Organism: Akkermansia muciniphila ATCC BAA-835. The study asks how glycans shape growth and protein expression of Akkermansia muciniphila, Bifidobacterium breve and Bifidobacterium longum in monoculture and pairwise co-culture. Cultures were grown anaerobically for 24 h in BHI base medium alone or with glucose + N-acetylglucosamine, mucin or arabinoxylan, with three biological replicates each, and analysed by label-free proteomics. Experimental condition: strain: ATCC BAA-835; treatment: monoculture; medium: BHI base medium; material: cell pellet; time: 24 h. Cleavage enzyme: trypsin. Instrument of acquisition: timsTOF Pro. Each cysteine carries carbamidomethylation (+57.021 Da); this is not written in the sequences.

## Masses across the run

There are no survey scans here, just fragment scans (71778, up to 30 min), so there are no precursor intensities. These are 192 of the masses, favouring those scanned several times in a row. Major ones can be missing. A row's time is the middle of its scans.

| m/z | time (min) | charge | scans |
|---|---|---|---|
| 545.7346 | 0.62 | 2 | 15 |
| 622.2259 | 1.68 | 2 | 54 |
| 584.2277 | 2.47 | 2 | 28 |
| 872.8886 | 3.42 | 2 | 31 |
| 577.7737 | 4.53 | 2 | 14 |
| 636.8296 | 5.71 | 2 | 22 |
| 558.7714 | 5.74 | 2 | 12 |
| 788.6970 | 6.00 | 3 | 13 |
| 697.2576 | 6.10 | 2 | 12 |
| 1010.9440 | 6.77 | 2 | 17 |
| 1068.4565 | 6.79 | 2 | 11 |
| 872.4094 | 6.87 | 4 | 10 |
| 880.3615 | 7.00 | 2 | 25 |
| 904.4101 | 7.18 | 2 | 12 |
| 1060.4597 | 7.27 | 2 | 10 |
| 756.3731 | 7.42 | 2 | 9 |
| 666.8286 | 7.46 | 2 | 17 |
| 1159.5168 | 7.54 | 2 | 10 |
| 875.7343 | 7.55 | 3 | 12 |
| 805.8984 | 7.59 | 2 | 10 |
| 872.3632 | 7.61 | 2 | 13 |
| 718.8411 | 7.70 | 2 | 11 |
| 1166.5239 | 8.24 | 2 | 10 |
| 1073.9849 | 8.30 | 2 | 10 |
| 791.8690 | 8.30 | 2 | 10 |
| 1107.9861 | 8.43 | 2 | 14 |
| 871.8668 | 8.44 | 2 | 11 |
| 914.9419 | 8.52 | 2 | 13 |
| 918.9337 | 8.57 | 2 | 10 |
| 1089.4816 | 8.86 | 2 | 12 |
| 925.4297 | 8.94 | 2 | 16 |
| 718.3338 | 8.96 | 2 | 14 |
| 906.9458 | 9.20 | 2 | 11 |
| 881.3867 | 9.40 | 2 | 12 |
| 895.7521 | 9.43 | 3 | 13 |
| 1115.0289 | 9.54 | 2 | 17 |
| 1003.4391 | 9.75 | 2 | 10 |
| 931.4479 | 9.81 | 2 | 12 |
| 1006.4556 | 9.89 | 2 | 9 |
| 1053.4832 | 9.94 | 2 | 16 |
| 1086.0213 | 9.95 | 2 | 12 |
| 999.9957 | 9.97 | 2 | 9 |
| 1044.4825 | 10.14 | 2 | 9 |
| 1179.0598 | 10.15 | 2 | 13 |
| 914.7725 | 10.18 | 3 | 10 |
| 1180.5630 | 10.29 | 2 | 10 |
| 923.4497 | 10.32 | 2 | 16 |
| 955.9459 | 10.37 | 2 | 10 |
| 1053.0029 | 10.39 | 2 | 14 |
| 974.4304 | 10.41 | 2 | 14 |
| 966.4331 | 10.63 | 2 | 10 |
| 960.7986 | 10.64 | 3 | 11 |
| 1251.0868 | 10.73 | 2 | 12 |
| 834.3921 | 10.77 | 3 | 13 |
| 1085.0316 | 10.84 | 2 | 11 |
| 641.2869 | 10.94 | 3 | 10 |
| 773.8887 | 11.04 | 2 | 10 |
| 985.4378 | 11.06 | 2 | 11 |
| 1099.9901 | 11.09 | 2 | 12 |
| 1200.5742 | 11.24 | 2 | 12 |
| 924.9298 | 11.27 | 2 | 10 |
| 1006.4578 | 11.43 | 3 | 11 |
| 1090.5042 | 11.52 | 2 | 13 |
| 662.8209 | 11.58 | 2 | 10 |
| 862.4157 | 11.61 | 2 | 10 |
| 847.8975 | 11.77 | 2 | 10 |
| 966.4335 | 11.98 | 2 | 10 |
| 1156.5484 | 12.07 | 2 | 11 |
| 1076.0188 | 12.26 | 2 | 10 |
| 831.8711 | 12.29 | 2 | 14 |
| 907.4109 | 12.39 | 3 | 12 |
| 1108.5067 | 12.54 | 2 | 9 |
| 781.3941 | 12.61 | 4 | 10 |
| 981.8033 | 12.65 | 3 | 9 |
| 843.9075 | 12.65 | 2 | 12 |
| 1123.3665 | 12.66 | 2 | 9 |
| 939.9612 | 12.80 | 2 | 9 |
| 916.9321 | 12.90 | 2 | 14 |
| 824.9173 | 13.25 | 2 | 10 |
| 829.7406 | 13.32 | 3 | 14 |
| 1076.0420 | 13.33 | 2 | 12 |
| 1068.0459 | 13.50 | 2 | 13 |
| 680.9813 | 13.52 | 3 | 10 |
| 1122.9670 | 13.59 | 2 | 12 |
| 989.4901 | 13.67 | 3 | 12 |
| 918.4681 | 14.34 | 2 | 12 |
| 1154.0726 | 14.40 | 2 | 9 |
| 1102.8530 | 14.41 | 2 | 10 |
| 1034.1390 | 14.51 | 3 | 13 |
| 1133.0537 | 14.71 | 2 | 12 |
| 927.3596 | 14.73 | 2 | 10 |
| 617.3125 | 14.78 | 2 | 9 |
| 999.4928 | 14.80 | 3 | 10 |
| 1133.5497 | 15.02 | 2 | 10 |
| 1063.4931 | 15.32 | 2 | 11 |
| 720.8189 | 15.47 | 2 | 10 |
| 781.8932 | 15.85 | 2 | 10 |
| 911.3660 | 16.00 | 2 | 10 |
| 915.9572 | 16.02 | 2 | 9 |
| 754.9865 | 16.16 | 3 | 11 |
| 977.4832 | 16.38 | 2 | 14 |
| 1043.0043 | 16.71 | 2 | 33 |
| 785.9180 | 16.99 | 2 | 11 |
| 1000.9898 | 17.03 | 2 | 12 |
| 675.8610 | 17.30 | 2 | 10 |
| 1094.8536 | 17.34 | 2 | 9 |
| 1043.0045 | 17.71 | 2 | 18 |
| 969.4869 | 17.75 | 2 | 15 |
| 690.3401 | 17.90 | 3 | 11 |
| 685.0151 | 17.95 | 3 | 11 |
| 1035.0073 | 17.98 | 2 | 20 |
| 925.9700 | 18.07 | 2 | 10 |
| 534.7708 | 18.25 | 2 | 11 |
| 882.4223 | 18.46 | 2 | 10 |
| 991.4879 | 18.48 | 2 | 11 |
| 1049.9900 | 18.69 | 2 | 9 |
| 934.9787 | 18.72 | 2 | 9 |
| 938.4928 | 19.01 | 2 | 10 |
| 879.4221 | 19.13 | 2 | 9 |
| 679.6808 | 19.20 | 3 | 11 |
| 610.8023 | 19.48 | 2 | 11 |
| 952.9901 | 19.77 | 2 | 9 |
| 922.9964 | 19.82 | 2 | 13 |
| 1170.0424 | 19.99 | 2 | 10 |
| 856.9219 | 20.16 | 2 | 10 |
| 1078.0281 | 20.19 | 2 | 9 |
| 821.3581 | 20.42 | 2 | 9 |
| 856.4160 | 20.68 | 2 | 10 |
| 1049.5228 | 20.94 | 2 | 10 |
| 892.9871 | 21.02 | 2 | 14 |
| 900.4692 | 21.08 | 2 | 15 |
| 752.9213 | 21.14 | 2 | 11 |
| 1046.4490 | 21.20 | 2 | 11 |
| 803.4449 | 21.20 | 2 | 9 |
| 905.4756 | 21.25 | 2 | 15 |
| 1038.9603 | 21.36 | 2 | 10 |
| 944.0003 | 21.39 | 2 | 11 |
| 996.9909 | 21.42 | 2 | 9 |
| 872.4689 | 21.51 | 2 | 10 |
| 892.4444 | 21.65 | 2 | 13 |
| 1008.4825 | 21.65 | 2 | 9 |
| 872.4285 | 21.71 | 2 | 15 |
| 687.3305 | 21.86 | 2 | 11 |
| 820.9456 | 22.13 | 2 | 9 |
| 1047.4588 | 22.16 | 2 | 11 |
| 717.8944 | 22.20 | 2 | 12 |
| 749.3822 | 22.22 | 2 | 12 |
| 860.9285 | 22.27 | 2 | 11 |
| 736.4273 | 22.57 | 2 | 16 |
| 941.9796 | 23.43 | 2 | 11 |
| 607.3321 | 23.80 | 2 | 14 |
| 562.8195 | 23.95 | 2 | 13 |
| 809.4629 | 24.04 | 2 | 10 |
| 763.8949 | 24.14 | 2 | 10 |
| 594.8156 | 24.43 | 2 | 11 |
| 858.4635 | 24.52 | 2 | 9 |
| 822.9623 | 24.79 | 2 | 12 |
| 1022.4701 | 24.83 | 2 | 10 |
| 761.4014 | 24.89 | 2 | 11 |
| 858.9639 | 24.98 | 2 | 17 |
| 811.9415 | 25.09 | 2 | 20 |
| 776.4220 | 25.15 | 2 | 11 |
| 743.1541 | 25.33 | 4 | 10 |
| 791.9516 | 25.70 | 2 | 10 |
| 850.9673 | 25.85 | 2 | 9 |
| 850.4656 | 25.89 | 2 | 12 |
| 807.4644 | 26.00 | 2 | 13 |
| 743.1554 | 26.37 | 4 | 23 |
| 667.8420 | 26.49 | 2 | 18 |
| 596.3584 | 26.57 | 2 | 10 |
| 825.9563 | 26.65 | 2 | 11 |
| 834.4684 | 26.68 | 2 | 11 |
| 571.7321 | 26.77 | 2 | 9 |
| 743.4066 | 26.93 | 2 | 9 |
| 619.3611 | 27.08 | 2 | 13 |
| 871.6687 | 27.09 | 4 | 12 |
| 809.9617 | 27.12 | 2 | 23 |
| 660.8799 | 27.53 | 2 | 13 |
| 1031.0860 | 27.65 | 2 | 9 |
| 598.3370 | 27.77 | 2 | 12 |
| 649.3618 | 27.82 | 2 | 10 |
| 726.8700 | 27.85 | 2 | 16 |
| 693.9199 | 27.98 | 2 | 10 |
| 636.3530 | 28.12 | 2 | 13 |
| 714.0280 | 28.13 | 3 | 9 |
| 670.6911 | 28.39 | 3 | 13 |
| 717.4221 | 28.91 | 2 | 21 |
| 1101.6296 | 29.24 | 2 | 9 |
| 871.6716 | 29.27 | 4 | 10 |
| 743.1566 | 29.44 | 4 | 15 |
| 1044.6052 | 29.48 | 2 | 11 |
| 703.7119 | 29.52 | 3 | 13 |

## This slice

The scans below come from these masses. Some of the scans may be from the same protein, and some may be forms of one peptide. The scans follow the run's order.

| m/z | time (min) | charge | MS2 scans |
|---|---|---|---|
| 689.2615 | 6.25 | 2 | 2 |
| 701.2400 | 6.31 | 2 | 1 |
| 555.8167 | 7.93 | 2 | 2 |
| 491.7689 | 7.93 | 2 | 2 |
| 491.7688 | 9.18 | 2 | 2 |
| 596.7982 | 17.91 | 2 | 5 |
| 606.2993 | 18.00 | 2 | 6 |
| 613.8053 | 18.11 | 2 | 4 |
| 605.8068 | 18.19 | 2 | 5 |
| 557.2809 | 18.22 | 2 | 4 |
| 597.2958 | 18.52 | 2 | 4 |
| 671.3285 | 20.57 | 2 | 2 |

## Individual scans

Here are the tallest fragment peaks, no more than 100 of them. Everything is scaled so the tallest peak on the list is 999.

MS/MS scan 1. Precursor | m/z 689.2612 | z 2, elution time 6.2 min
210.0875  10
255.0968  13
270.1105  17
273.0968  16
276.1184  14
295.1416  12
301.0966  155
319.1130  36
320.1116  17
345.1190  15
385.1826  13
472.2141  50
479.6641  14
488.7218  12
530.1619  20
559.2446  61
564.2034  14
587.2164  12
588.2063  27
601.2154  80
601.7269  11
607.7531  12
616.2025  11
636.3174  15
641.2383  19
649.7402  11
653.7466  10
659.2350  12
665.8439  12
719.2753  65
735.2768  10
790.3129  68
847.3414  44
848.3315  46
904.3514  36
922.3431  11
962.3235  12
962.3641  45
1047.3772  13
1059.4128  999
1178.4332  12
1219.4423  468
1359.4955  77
Candidates:
  ASCPDGACSSSAAH (confidence 0.99)
From: a variant or close relative of Rubrerythrin diiron-binding domain-containing protein (Amuc_2055, B2UP94)
Ion assignments:
301.0966  b3-H2O+
345.1190  internal SCP
385.1826  y4+
472.2141  y5+
559.2446  y6+
588.2063  b6+
601.2154  y12-H2O++
641.2383  b7-H2O+
653.7466  y13++
719.2753  y7+
790.3129  y8+
847.3414  y9+
962.3641  y10+
1059.4128  y11+
1219.4423  y12+

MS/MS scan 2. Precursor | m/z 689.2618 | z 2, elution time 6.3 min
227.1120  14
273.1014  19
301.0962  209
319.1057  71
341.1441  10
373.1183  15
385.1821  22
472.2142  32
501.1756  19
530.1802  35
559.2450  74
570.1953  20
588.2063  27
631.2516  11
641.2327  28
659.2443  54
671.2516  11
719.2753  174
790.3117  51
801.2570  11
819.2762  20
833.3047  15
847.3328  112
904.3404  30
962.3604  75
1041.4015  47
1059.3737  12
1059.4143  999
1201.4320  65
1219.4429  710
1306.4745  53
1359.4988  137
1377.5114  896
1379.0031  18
The same precursor as scan 1 and at about the same time. Recurring here: that scan's y5+, y6+, y7+, y8+, y9+, y10+, y11+ and y12+.
Candidates:
  ASCPDGACSSSAAH (confidence 0.99)
From: a variant or close relative of Rubrerythrin diiron-binding domain-containing protein (Amuc_2055, B2UP94)
Ion assignments:
227.1120  y2+
301.0962  b3-H2O+
319.1057  b3+
341.1441  internal PDGA
373.1183  internal CPD
385.1821  y4+
472.2142  y5+
501.1756  internal PDGAC
559.2450  y6+
570.1953  b6-H2O+
588.2063  b6+
631.2516  a7+
641.2327  b7-H2O+
659.2443  b7+
719.2753  y7+
790.3117  y8+
801.2570  b8-H2O+
819.2762  b8+
847.3328  y9+
962.3604  y10+
1041.4015  y11-H2O+
1059.4143  y11+
1201.4320  y12-H2O+
1219.4429  y12+
1306.4745  y13+
1377.5114  parent+

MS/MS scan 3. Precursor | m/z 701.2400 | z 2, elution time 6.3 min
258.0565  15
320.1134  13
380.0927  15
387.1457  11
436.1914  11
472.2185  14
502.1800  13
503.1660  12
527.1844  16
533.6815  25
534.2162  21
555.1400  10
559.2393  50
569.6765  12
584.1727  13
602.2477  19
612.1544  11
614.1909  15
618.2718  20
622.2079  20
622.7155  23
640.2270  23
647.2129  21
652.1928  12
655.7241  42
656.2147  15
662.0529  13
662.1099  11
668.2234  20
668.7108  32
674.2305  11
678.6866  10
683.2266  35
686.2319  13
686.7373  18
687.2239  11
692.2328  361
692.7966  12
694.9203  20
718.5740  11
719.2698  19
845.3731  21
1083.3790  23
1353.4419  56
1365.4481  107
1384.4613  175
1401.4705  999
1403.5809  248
Against scan 2, this peptide measures about 23.96 Da heavier. Shared peaks include scan 2's y5+, y6+ and y7+. Shifted by that mass: scan 2's b6+ to 612.1544, y11+ to 1083.3790.
Candidates:
  ASCPDGACSSSAAH and an aluminium ion in place of three protons (+23.958 Da), position not fixed by the fragments (confidence 0.75)
From: a variant or close relative of Rubrerythrin diiron-binding domain-containing protein (Amuc_2055, B2UP94), if the peptide is right
Ion assignments:
472.2185  y5+
555.1400  b5+
559.2393  y6+
612.1544  b6+
622.2079  y12++
622.7155  y12++ M+1
692.2328  parent-H2O++
719.2698  y7+
1083.3790  y11+
1401.4705  parent+

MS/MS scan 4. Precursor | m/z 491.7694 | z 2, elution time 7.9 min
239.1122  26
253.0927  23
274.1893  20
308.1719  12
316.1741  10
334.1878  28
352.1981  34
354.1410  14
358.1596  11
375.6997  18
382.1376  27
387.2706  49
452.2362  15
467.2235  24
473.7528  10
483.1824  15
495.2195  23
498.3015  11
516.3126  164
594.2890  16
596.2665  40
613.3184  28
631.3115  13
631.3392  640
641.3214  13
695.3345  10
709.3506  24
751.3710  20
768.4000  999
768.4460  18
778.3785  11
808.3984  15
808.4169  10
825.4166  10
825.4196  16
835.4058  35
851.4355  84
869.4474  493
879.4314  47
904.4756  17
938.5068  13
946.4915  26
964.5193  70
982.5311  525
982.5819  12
Candidates:
  LTHDELVR (confidence 0.99)
From: a variant or close relative of Rubrerythrin diiron-binding domain-containing protein (Amuc_2055, B2UP94)
Ion assignments:
239.1122  internal TH
253.0927  internal HD
274.1893  y2+
316.1741  y5++
334.1878  b3-H2O+
352.1981  b3+
354.1410  internal THD
358.1596  internal DEL
375.6997  y6-H2O++
382.1376  internal HDE
387.2706  y3+
467.2235  b4+
483.1824  internal THDE
495.2195  internal HDEL
498.3015  y4-H2O+
516.3126  y4+
596.2665  b5+
631.3392  y5+
709.3506  b6+
751.3710  y6-NH3+
768.4000  y6+
808.4169  b7+
851.4355  y7-H2O+
869.4474  y7+
982.5311  parent+

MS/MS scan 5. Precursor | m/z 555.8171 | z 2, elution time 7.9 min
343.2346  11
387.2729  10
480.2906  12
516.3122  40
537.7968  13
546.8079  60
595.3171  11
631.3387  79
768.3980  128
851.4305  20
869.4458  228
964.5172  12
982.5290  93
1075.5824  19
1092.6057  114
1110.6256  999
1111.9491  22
Relative to scan 4, this peptide measures about 128.10 Da heavier. The peaks in common include scan 4's y3+, y4+, y5+, y6+ and y7+. Moved by the same mass: that scan's b3+ to 480.2906 (b4+ here), b4+ to 595.3171 (b5+ here).
Candidates:
  KLTHDELVR (confidence 0.99)
From: a variant or close relative of Rubrerythrin diiron-binding domain-containing protein (Amuc_2055, B2UP94)
Ion assignments:
343.2346  b3+
387.2729  y3+
480.2906  b4+
516.3122  y4+
546.8079  parent-H2O++
595.3171  b5+
631.3387  y5+
768.3980  y6+
851.4305  y7-H2O+
869.4458  y7+
964.5172  y8-H2O+
982.5290  y8+
1110.6256  parent+

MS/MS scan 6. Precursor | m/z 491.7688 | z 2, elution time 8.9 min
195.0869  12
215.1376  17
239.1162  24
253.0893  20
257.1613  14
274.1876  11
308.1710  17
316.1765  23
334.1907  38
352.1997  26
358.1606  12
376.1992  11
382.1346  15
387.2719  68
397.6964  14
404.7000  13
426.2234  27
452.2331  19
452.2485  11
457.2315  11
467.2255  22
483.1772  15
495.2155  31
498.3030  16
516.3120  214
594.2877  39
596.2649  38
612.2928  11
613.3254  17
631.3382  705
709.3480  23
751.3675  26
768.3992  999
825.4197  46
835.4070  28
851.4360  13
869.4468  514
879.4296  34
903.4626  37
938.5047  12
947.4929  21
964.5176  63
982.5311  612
The same precursor as scan 4. Recurring here: that scan's b6+, y2+, y3+, y4+, y5+, y5++, y6+ and y7+.
Candidates:
  LTHDELVR (confidence 0.99)
From: a variant or close relative of Rubrerythrin diiron-binding domain-containing protein (Amuc_2055, B2UP94)
Ion assignments:
215.1376  b2+
257.1613  y2-NH3+
274.1876  y2+
316.1765  y5++
334.1907  b3-H2O+
352.1997  b3+
358.1606  internal DEL
382.1346  internal HDE
387.2719  y3+
426.2234  y7-H2O++
457.2315  internal DELV
467.2255  b4+
495.2155  internal HDEL
498.3030  y4-H2O+
516.3120  y4+
596.2649  b5+
613.3254  y5-H2O+
631.3382  y5+
709.3480  b6+
751.3675  y6-NH3+
768.3992  y6+
851.4360  y7-H2O+
869.4468  y7+
982.5311  parent+

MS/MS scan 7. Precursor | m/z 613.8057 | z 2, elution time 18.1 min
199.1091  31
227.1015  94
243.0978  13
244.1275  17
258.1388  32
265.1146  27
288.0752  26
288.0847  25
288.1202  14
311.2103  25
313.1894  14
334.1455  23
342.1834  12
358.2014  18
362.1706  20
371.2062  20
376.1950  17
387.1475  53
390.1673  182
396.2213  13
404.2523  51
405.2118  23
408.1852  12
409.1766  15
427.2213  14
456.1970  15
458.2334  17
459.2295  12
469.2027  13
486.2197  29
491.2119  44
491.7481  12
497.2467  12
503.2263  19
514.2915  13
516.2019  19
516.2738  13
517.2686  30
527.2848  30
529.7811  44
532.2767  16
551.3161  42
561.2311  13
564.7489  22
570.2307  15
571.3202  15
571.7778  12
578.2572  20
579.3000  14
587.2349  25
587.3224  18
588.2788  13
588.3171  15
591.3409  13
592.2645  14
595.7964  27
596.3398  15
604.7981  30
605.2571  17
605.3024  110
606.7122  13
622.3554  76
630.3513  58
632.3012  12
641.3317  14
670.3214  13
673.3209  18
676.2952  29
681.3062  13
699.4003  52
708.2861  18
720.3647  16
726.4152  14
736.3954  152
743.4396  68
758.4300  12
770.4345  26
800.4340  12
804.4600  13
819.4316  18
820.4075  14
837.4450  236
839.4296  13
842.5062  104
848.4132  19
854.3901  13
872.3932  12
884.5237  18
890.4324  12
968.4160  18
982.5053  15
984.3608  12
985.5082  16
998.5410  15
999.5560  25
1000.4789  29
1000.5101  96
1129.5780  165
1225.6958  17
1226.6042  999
Candidates: unassigned

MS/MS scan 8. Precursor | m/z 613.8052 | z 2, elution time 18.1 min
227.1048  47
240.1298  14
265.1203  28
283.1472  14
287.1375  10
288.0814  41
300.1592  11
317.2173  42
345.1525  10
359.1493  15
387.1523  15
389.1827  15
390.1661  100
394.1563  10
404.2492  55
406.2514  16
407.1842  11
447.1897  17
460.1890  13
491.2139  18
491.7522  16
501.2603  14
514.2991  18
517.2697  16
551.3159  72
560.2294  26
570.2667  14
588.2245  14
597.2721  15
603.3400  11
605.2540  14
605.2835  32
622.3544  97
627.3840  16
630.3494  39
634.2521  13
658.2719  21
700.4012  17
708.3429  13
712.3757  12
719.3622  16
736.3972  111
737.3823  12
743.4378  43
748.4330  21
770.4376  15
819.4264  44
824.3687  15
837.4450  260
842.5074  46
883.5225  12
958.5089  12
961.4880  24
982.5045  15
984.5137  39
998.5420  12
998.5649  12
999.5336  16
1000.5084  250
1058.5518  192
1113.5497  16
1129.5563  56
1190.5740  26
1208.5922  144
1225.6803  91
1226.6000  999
Candidates: unidentified

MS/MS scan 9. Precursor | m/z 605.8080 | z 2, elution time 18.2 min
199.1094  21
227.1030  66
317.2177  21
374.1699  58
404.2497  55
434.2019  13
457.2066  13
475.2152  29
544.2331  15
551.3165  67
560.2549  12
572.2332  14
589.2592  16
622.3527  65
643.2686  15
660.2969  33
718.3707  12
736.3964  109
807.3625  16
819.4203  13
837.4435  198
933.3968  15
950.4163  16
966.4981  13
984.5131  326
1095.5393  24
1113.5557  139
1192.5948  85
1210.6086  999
Candidates:
  PEFTNAFSGLK (confidence 0.99)
From: Rubrerythrin diiron-binding domain-containing protein (Amuc_2055, B2UP94)
Ion assignments:
199.1094  a2+
227.1030  b2+
317.2177  y3+
374.1699  b3+
404.2497  y4+
434.2019  internal FTNA
457.2066  b4-H2O+
475.2152  b4+
551.3165  y5+
572.2332  b5-NH3+
589.2592  b5+
622.3527  y6+
643.2686  b6-NH3+
660.2969  b6+
736.3964  y7+
807.3625  b7+
837.4435  y8+
966.4981  y9-H2O+
984.5131  y9+
1095.5393  y10-H2O+
1113.5557  y10+
1210.6086  parent+

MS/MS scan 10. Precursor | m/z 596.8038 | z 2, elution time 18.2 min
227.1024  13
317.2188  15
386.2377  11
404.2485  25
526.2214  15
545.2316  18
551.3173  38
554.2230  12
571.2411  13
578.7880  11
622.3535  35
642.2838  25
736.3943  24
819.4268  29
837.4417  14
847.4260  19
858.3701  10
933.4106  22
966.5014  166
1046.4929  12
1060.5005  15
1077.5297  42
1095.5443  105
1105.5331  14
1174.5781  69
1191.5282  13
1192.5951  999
Relative to scan 9, the neutral mass is about 18.01 Da lighter. The peaks in common include that scan's b2+, y3+, y4+, y5+, y6+ and y7+. Shifted by that mass: that scan's b6+ to 642.2838, y8+ to 819.4268, y9+ to 966.5014, y10+ to 1095.5443.
Candidates:
  PEFT[-18.0106]NAFSGLK (confidence 0.80)
From: Rubrerythrin diiron-binding domain-containing protein (Amuc_2055, B2UP94), if the peptide is right
Ion assignments:
227.1024  b2+
317.2188  y3+
386.2377  y4-H2O+
404.2485  y4+
551.3173  y5+
554.2230  b5-NH3+
622.3535  y6+
642.2838  b6+
736.3943  y7+
819.4268  y8+
858.3701  b8-H2O+
933.4106  b9+
966.5014  y9+
1046.4929  b10+
1077.5297  y10-H2O+
1095.5443  y10+
1192.5951  parent+

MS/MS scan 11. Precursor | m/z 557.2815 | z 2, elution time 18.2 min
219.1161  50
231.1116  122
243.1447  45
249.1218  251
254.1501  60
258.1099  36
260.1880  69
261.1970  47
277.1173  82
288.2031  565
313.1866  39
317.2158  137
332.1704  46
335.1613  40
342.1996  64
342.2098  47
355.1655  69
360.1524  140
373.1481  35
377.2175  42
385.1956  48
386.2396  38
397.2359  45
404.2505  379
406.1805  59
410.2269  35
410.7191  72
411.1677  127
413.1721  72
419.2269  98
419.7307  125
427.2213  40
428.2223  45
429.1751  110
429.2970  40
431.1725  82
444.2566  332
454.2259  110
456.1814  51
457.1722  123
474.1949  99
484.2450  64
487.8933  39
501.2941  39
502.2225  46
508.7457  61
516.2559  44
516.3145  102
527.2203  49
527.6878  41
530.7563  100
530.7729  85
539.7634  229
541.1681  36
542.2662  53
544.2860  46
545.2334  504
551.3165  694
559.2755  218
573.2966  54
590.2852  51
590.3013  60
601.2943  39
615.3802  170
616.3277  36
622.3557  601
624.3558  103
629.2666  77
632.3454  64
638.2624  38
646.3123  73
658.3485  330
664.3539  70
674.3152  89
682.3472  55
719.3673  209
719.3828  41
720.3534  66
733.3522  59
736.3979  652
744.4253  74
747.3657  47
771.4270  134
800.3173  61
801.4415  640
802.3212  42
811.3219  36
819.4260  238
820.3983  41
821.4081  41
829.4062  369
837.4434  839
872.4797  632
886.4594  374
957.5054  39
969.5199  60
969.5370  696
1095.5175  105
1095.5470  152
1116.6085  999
Relative to scan 9, the neutral mass is about 97.05 Da lighter. Shared peaks include that scan's y3+, y4+, y5+, y6+, y7+ and y8+. Shifted by that mass: that scan's b3+ to 277.1173 (b2+ here).
Candidates:
  EFTNAFSGLK (confidence 0.99)
From: Rubrerythrin diiron-binding domain-containing protein (Amuc_2055, B2UP94)
Ion assignments:
249.1218  a2+
277.1173  b2+
317.2158  y3+
360.1524  b3-H2O+
386.2396  y4-H2O+
404.2505  y4+
419.2269  y8++
474.1949  b4-H2O+
484.2450  y9-NH3++
545.2334  b5-H2O+
551.3165  y5+
622.3557  y6+
719.3673  y7-NH3+
736.3979  y7+
819.4260  y8-H2O+
837.4434  y8+

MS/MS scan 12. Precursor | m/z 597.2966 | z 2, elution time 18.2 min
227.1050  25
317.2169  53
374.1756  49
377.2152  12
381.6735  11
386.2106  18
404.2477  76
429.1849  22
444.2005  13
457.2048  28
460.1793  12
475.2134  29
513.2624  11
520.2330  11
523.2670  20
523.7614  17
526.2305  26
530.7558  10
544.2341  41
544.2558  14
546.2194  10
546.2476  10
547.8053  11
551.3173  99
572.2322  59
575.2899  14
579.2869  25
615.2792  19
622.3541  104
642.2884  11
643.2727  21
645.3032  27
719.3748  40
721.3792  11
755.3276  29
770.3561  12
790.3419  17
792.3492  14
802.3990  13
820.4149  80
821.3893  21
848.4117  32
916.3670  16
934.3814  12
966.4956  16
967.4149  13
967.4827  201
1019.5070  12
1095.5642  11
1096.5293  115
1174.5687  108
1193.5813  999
Compared with scan 9, the neutral mass is about 17.02 Da lighter. The peaks in common include that scan's b2+, b3+, b4+, y3+, y4+, y5+ and y6+. Shifted by that mass: that scan's b5+ to 572.2322, b6+ to 643.2727, b7+ to 790.3419, y7+ to 719.3748, y8+ to 820.4149.
Candidates:
  PEFTN[-17.0265]AFSGLK (confidence 0.90)
From: Rubrerythrin diiron-binding domain-containing protein (Amuc_2055, B2UP94)
Ion assignments:
227.1050  b2+
317.2169  y3+
374.1756  b3+
404.2477  y4+
457.2048  b4-H2O+
475.2134  b4+
551.3173  y5+
572.2322  b5+
615.2792  a6+
622.3541  y6+
643.2727  b6+
719.3748  y7+
790.3419  b7+
802.3990  y8-H2O+
820.4149  y8+
916.3670  b9-H2O+
934.3814  b9+
967.4827  y9+
1096.5293  y10+
1193.5813  parent+

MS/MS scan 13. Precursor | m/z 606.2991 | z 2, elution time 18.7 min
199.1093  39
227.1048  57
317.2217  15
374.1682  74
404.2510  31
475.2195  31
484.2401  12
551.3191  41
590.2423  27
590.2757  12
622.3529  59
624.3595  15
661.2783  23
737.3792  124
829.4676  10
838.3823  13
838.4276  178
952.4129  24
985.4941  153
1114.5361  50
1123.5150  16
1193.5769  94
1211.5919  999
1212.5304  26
Compared with scan 9, this peptide measures about 0.98 Da heavier. Recurring here: scan 9's b2+, b3+, b4+, y3+, y4+, y5+ and y6+. Moved by the same mass: scan 9's b5+ to 590.2423, b6+ to 661.2783, y7+ to 737.3792, y8+ to 838.4276, y9+ to 985.4941.
Candidates:
  PEFTN[+0.9840]AFSGLK (confidence 0.99)
From: Rubrerythrin diiron-binding domain-containing protein (Amuc_2055, B2UP94)
Ion assignments:
199.1093  a2+
227.1048  b2+
317.2217  y3+
374.1682  b3+
404.2510  y4+
475.2195  b4+
484.2401  y9-H2O++
551.3191  y5+
590.2423  b5+
622.3529  y6+
661.2783  b6+
737.3792  y7+
838.4276  y8+
952.4129  b9+
985.4941  y9+
1114.5361  y10+
1211.5919  parent+

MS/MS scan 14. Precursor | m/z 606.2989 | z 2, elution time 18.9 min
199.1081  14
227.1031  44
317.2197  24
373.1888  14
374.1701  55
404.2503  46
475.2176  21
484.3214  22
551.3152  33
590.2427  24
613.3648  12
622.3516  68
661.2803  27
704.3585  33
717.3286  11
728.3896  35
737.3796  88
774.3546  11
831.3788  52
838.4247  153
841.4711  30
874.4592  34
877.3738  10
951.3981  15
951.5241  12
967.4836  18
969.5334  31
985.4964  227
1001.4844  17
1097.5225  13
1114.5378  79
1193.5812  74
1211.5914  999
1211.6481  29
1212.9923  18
The same precursor as scan 13 and at about the same time. Shared peaks include that scan's y3+, y4+, y5+, y6+, y7+, y8+, y9+ and y10+.
Candidates:
  PEFTN[+0.9840]AFSGLK (confidence 0.99)
From: Rubrerythrin diiron-binding domain-containing protein (Amuc_2055, B2UP94)
Ion assignments:
199.1081  a2+
227.1031  b2+
317.2197  y3+
374.1701  b3+
404.2503  y4+
475.2176  b4+
551.3152  y5+
590.2427  b5+
622.3516  y6+
661.2803  b6+
737.3796  y7+
838.4247  y8+
877.3738  b8-H2O+
967.4836  y9-H2O+
985.4964  y9+
1097.5225  y10-NH3+
1114.5378  y10+
1211.5914  parent+

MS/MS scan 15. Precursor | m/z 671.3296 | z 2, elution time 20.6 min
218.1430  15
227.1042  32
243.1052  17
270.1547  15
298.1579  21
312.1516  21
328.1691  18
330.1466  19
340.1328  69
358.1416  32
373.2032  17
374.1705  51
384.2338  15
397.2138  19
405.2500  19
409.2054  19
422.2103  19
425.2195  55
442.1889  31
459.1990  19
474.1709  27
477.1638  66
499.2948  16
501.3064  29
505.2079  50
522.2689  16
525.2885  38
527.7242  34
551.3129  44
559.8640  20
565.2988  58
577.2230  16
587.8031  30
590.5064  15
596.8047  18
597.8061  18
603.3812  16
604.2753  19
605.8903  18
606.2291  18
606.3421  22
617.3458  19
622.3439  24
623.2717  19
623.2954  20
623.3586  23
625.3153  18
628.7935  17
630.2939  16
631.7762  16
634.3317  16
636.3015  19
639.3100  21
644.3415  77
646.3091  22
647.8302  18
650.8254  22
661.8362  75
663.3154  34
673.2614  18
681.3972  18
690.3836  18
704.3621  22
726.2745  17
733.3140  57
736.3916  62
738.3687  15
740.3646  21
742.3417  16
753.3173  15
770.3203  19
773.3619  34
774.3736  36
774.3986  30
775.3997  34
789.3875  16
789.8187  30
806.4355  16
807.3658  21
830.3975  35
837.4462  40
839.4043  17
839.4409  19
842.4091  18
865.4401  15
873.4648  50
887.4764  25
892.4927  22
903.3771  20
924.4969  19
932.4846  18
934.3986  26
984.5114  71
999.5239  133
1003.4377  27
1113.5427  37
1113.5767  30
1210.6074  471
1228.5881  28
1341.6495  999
Against scan 9, the neutral mass is about 131.04 Da heavier. The peaks in common include scan 9's y5+, y6+, y7+, y8+, y9+ and y10+. Shifted by that mass: scan 9's b2+ to 358.1416 (b3+ here), b3+ to 505.2079 (b4+ here).
Candidates:
  MPEFTNAFSGLK (confidence 0.99)
From: Rubrerythrin diiron-binding domain-containing protein (Amuc_2055, B2UP94)
Ion assignments:
330.1466  a3+
340.1328  b3-H2O+
358.1416  b3+
374.1705  internal PEF
505.2079  b4+
551.3129  y5+
596.8047  y11-H2O++
622.3439  y6+
736.3916  y7+
837.4462  y8+
984.5114  y9+
1113.5427  y10+
1210.6074  y11+
1341.6495  parent+

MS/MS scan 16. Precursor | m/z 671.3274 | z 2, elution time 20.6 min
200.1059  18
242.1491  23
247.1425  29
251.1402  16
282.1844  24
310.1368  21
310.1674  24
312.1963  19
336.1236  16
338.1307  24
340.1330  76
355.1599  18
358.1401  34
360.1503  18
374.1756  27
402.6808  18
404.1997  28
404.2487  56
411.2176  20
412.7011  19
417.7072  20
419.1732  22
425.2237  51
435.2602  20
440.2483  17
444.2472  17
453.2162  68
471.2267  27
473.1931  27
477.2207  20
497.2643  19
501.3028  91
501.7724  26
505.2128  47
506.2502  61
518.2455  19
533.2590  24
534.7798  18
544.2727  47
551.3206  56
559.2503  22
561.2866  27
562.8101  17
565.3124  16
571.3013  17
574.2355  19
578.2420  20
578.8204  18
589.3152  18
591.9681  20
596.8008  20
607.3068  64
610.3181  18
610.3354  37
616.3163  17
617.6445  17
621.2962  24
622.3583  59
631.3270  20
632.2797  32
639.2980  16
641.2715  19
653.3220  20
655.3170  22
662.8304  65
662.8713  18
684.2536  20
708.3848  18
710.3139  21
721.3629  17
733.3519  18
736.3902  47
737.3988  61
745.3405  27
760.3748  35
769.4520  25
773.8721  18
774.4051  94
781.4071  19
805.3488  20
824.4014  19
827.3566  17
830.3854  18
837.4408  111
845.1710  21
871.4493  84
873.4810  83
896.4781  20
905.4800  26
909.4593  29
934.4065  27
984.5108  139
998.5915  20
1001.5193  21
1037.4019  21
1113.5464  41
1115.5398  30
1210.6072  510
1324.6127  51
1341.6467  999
Same precursor as scan 15 and at about the same time. The peaks in common include that scan's b4+, y5+, y6+, y7+, y8+, y9+, y10+ and y11+.
Candidates:
  MPEFTNAFSGLK (confidence 0.99)
From: Rubrerythrin diiron-binding domain-containing protein (Amuc_2055, B2UP94)
Ion assignments:
340.1330  b3-H2O+
358.1401  b3+
404.2487  y4+
505.2128  b4+
551.3206  y5+
596.8008  y11-H2O++
622.3583  y6+
736.3902  y7+
837.4408  y8+
984.5108  y9+
1113.5464  y10+
1210.6072  y11+
1341.6467  parent+

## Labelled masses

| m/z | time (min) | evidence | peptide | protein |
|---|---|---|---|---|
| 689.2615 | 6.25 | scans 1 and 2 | ASCPDGACSSSAAH | a variant or close relative of Rubrerythrin diiron-binding domain-containing protein (B2UP94) |
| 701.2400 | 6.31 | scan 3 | ASCPDGACSSSAAH plus an aluminium ion in place of three protons (+23.958 Da), site not determined (uncertain) | a variant or close relative of Rubrerythrin diiron-binding domain-containing protein (B2UP94), if the peptide is right |
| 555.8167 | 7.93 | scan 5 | KLTHDELVR | a variant or close relative of Rubrerythrin diiron-binding domain-containing protein (B2UP94) |
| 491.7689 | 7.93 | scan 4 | LTHDELVR | a variant or close relative of Rubrerythrin diiron-binding domain-containing protein (B2UP94) |
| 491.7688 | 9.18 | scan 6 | LTHDELVR | a variant or close relative of Rubrerythrin diiron-binding domain-containing protein (B2UP94) |
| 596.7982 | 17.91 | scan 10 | PEFT[-18.0106]NAFSGLK (uncertain) | Rubrerythrin diiron-binding domain-containing protein (B2UP94), if the peptide is right |
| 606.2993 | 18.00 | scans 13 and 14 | PEFTN[+0.9840]AFSGLK | Rubrerythrin diiron-binding domain-containing protein (B2UP94) |
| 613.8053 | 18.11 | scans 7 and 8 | unassigned | - |
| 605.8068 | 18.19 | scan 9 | PEFTNAFSGLK | Rubrerythrin diiron-binding domain-containing protein (B2UP94) |
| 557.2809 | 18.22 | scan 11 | EFTNAFSGLK | Rubrerythrin diiron-binding domain-containing protein (B2UP94) |
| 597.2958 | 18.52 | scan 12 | PEFTN[-17.0265]AFSGLK | Rubrerythrin diiron-binding domain-containing protein (B2UP94) |
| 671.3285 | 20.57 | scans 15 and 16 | MPEFTNAFSGLK | Rubrerythrin diiron-binding domain-containing protein (B2UP94) |

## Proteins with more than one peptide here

- Scans 1, 2, 4, 5, 6, 9, 11, 12, 13, 14, 15 and 16: 6 peptides of Rubrerythrin diiron-binding domain-containing protein (Amuc_2055, B2UP94) or of its close relatives. Scans 3 and 10 may belong here too.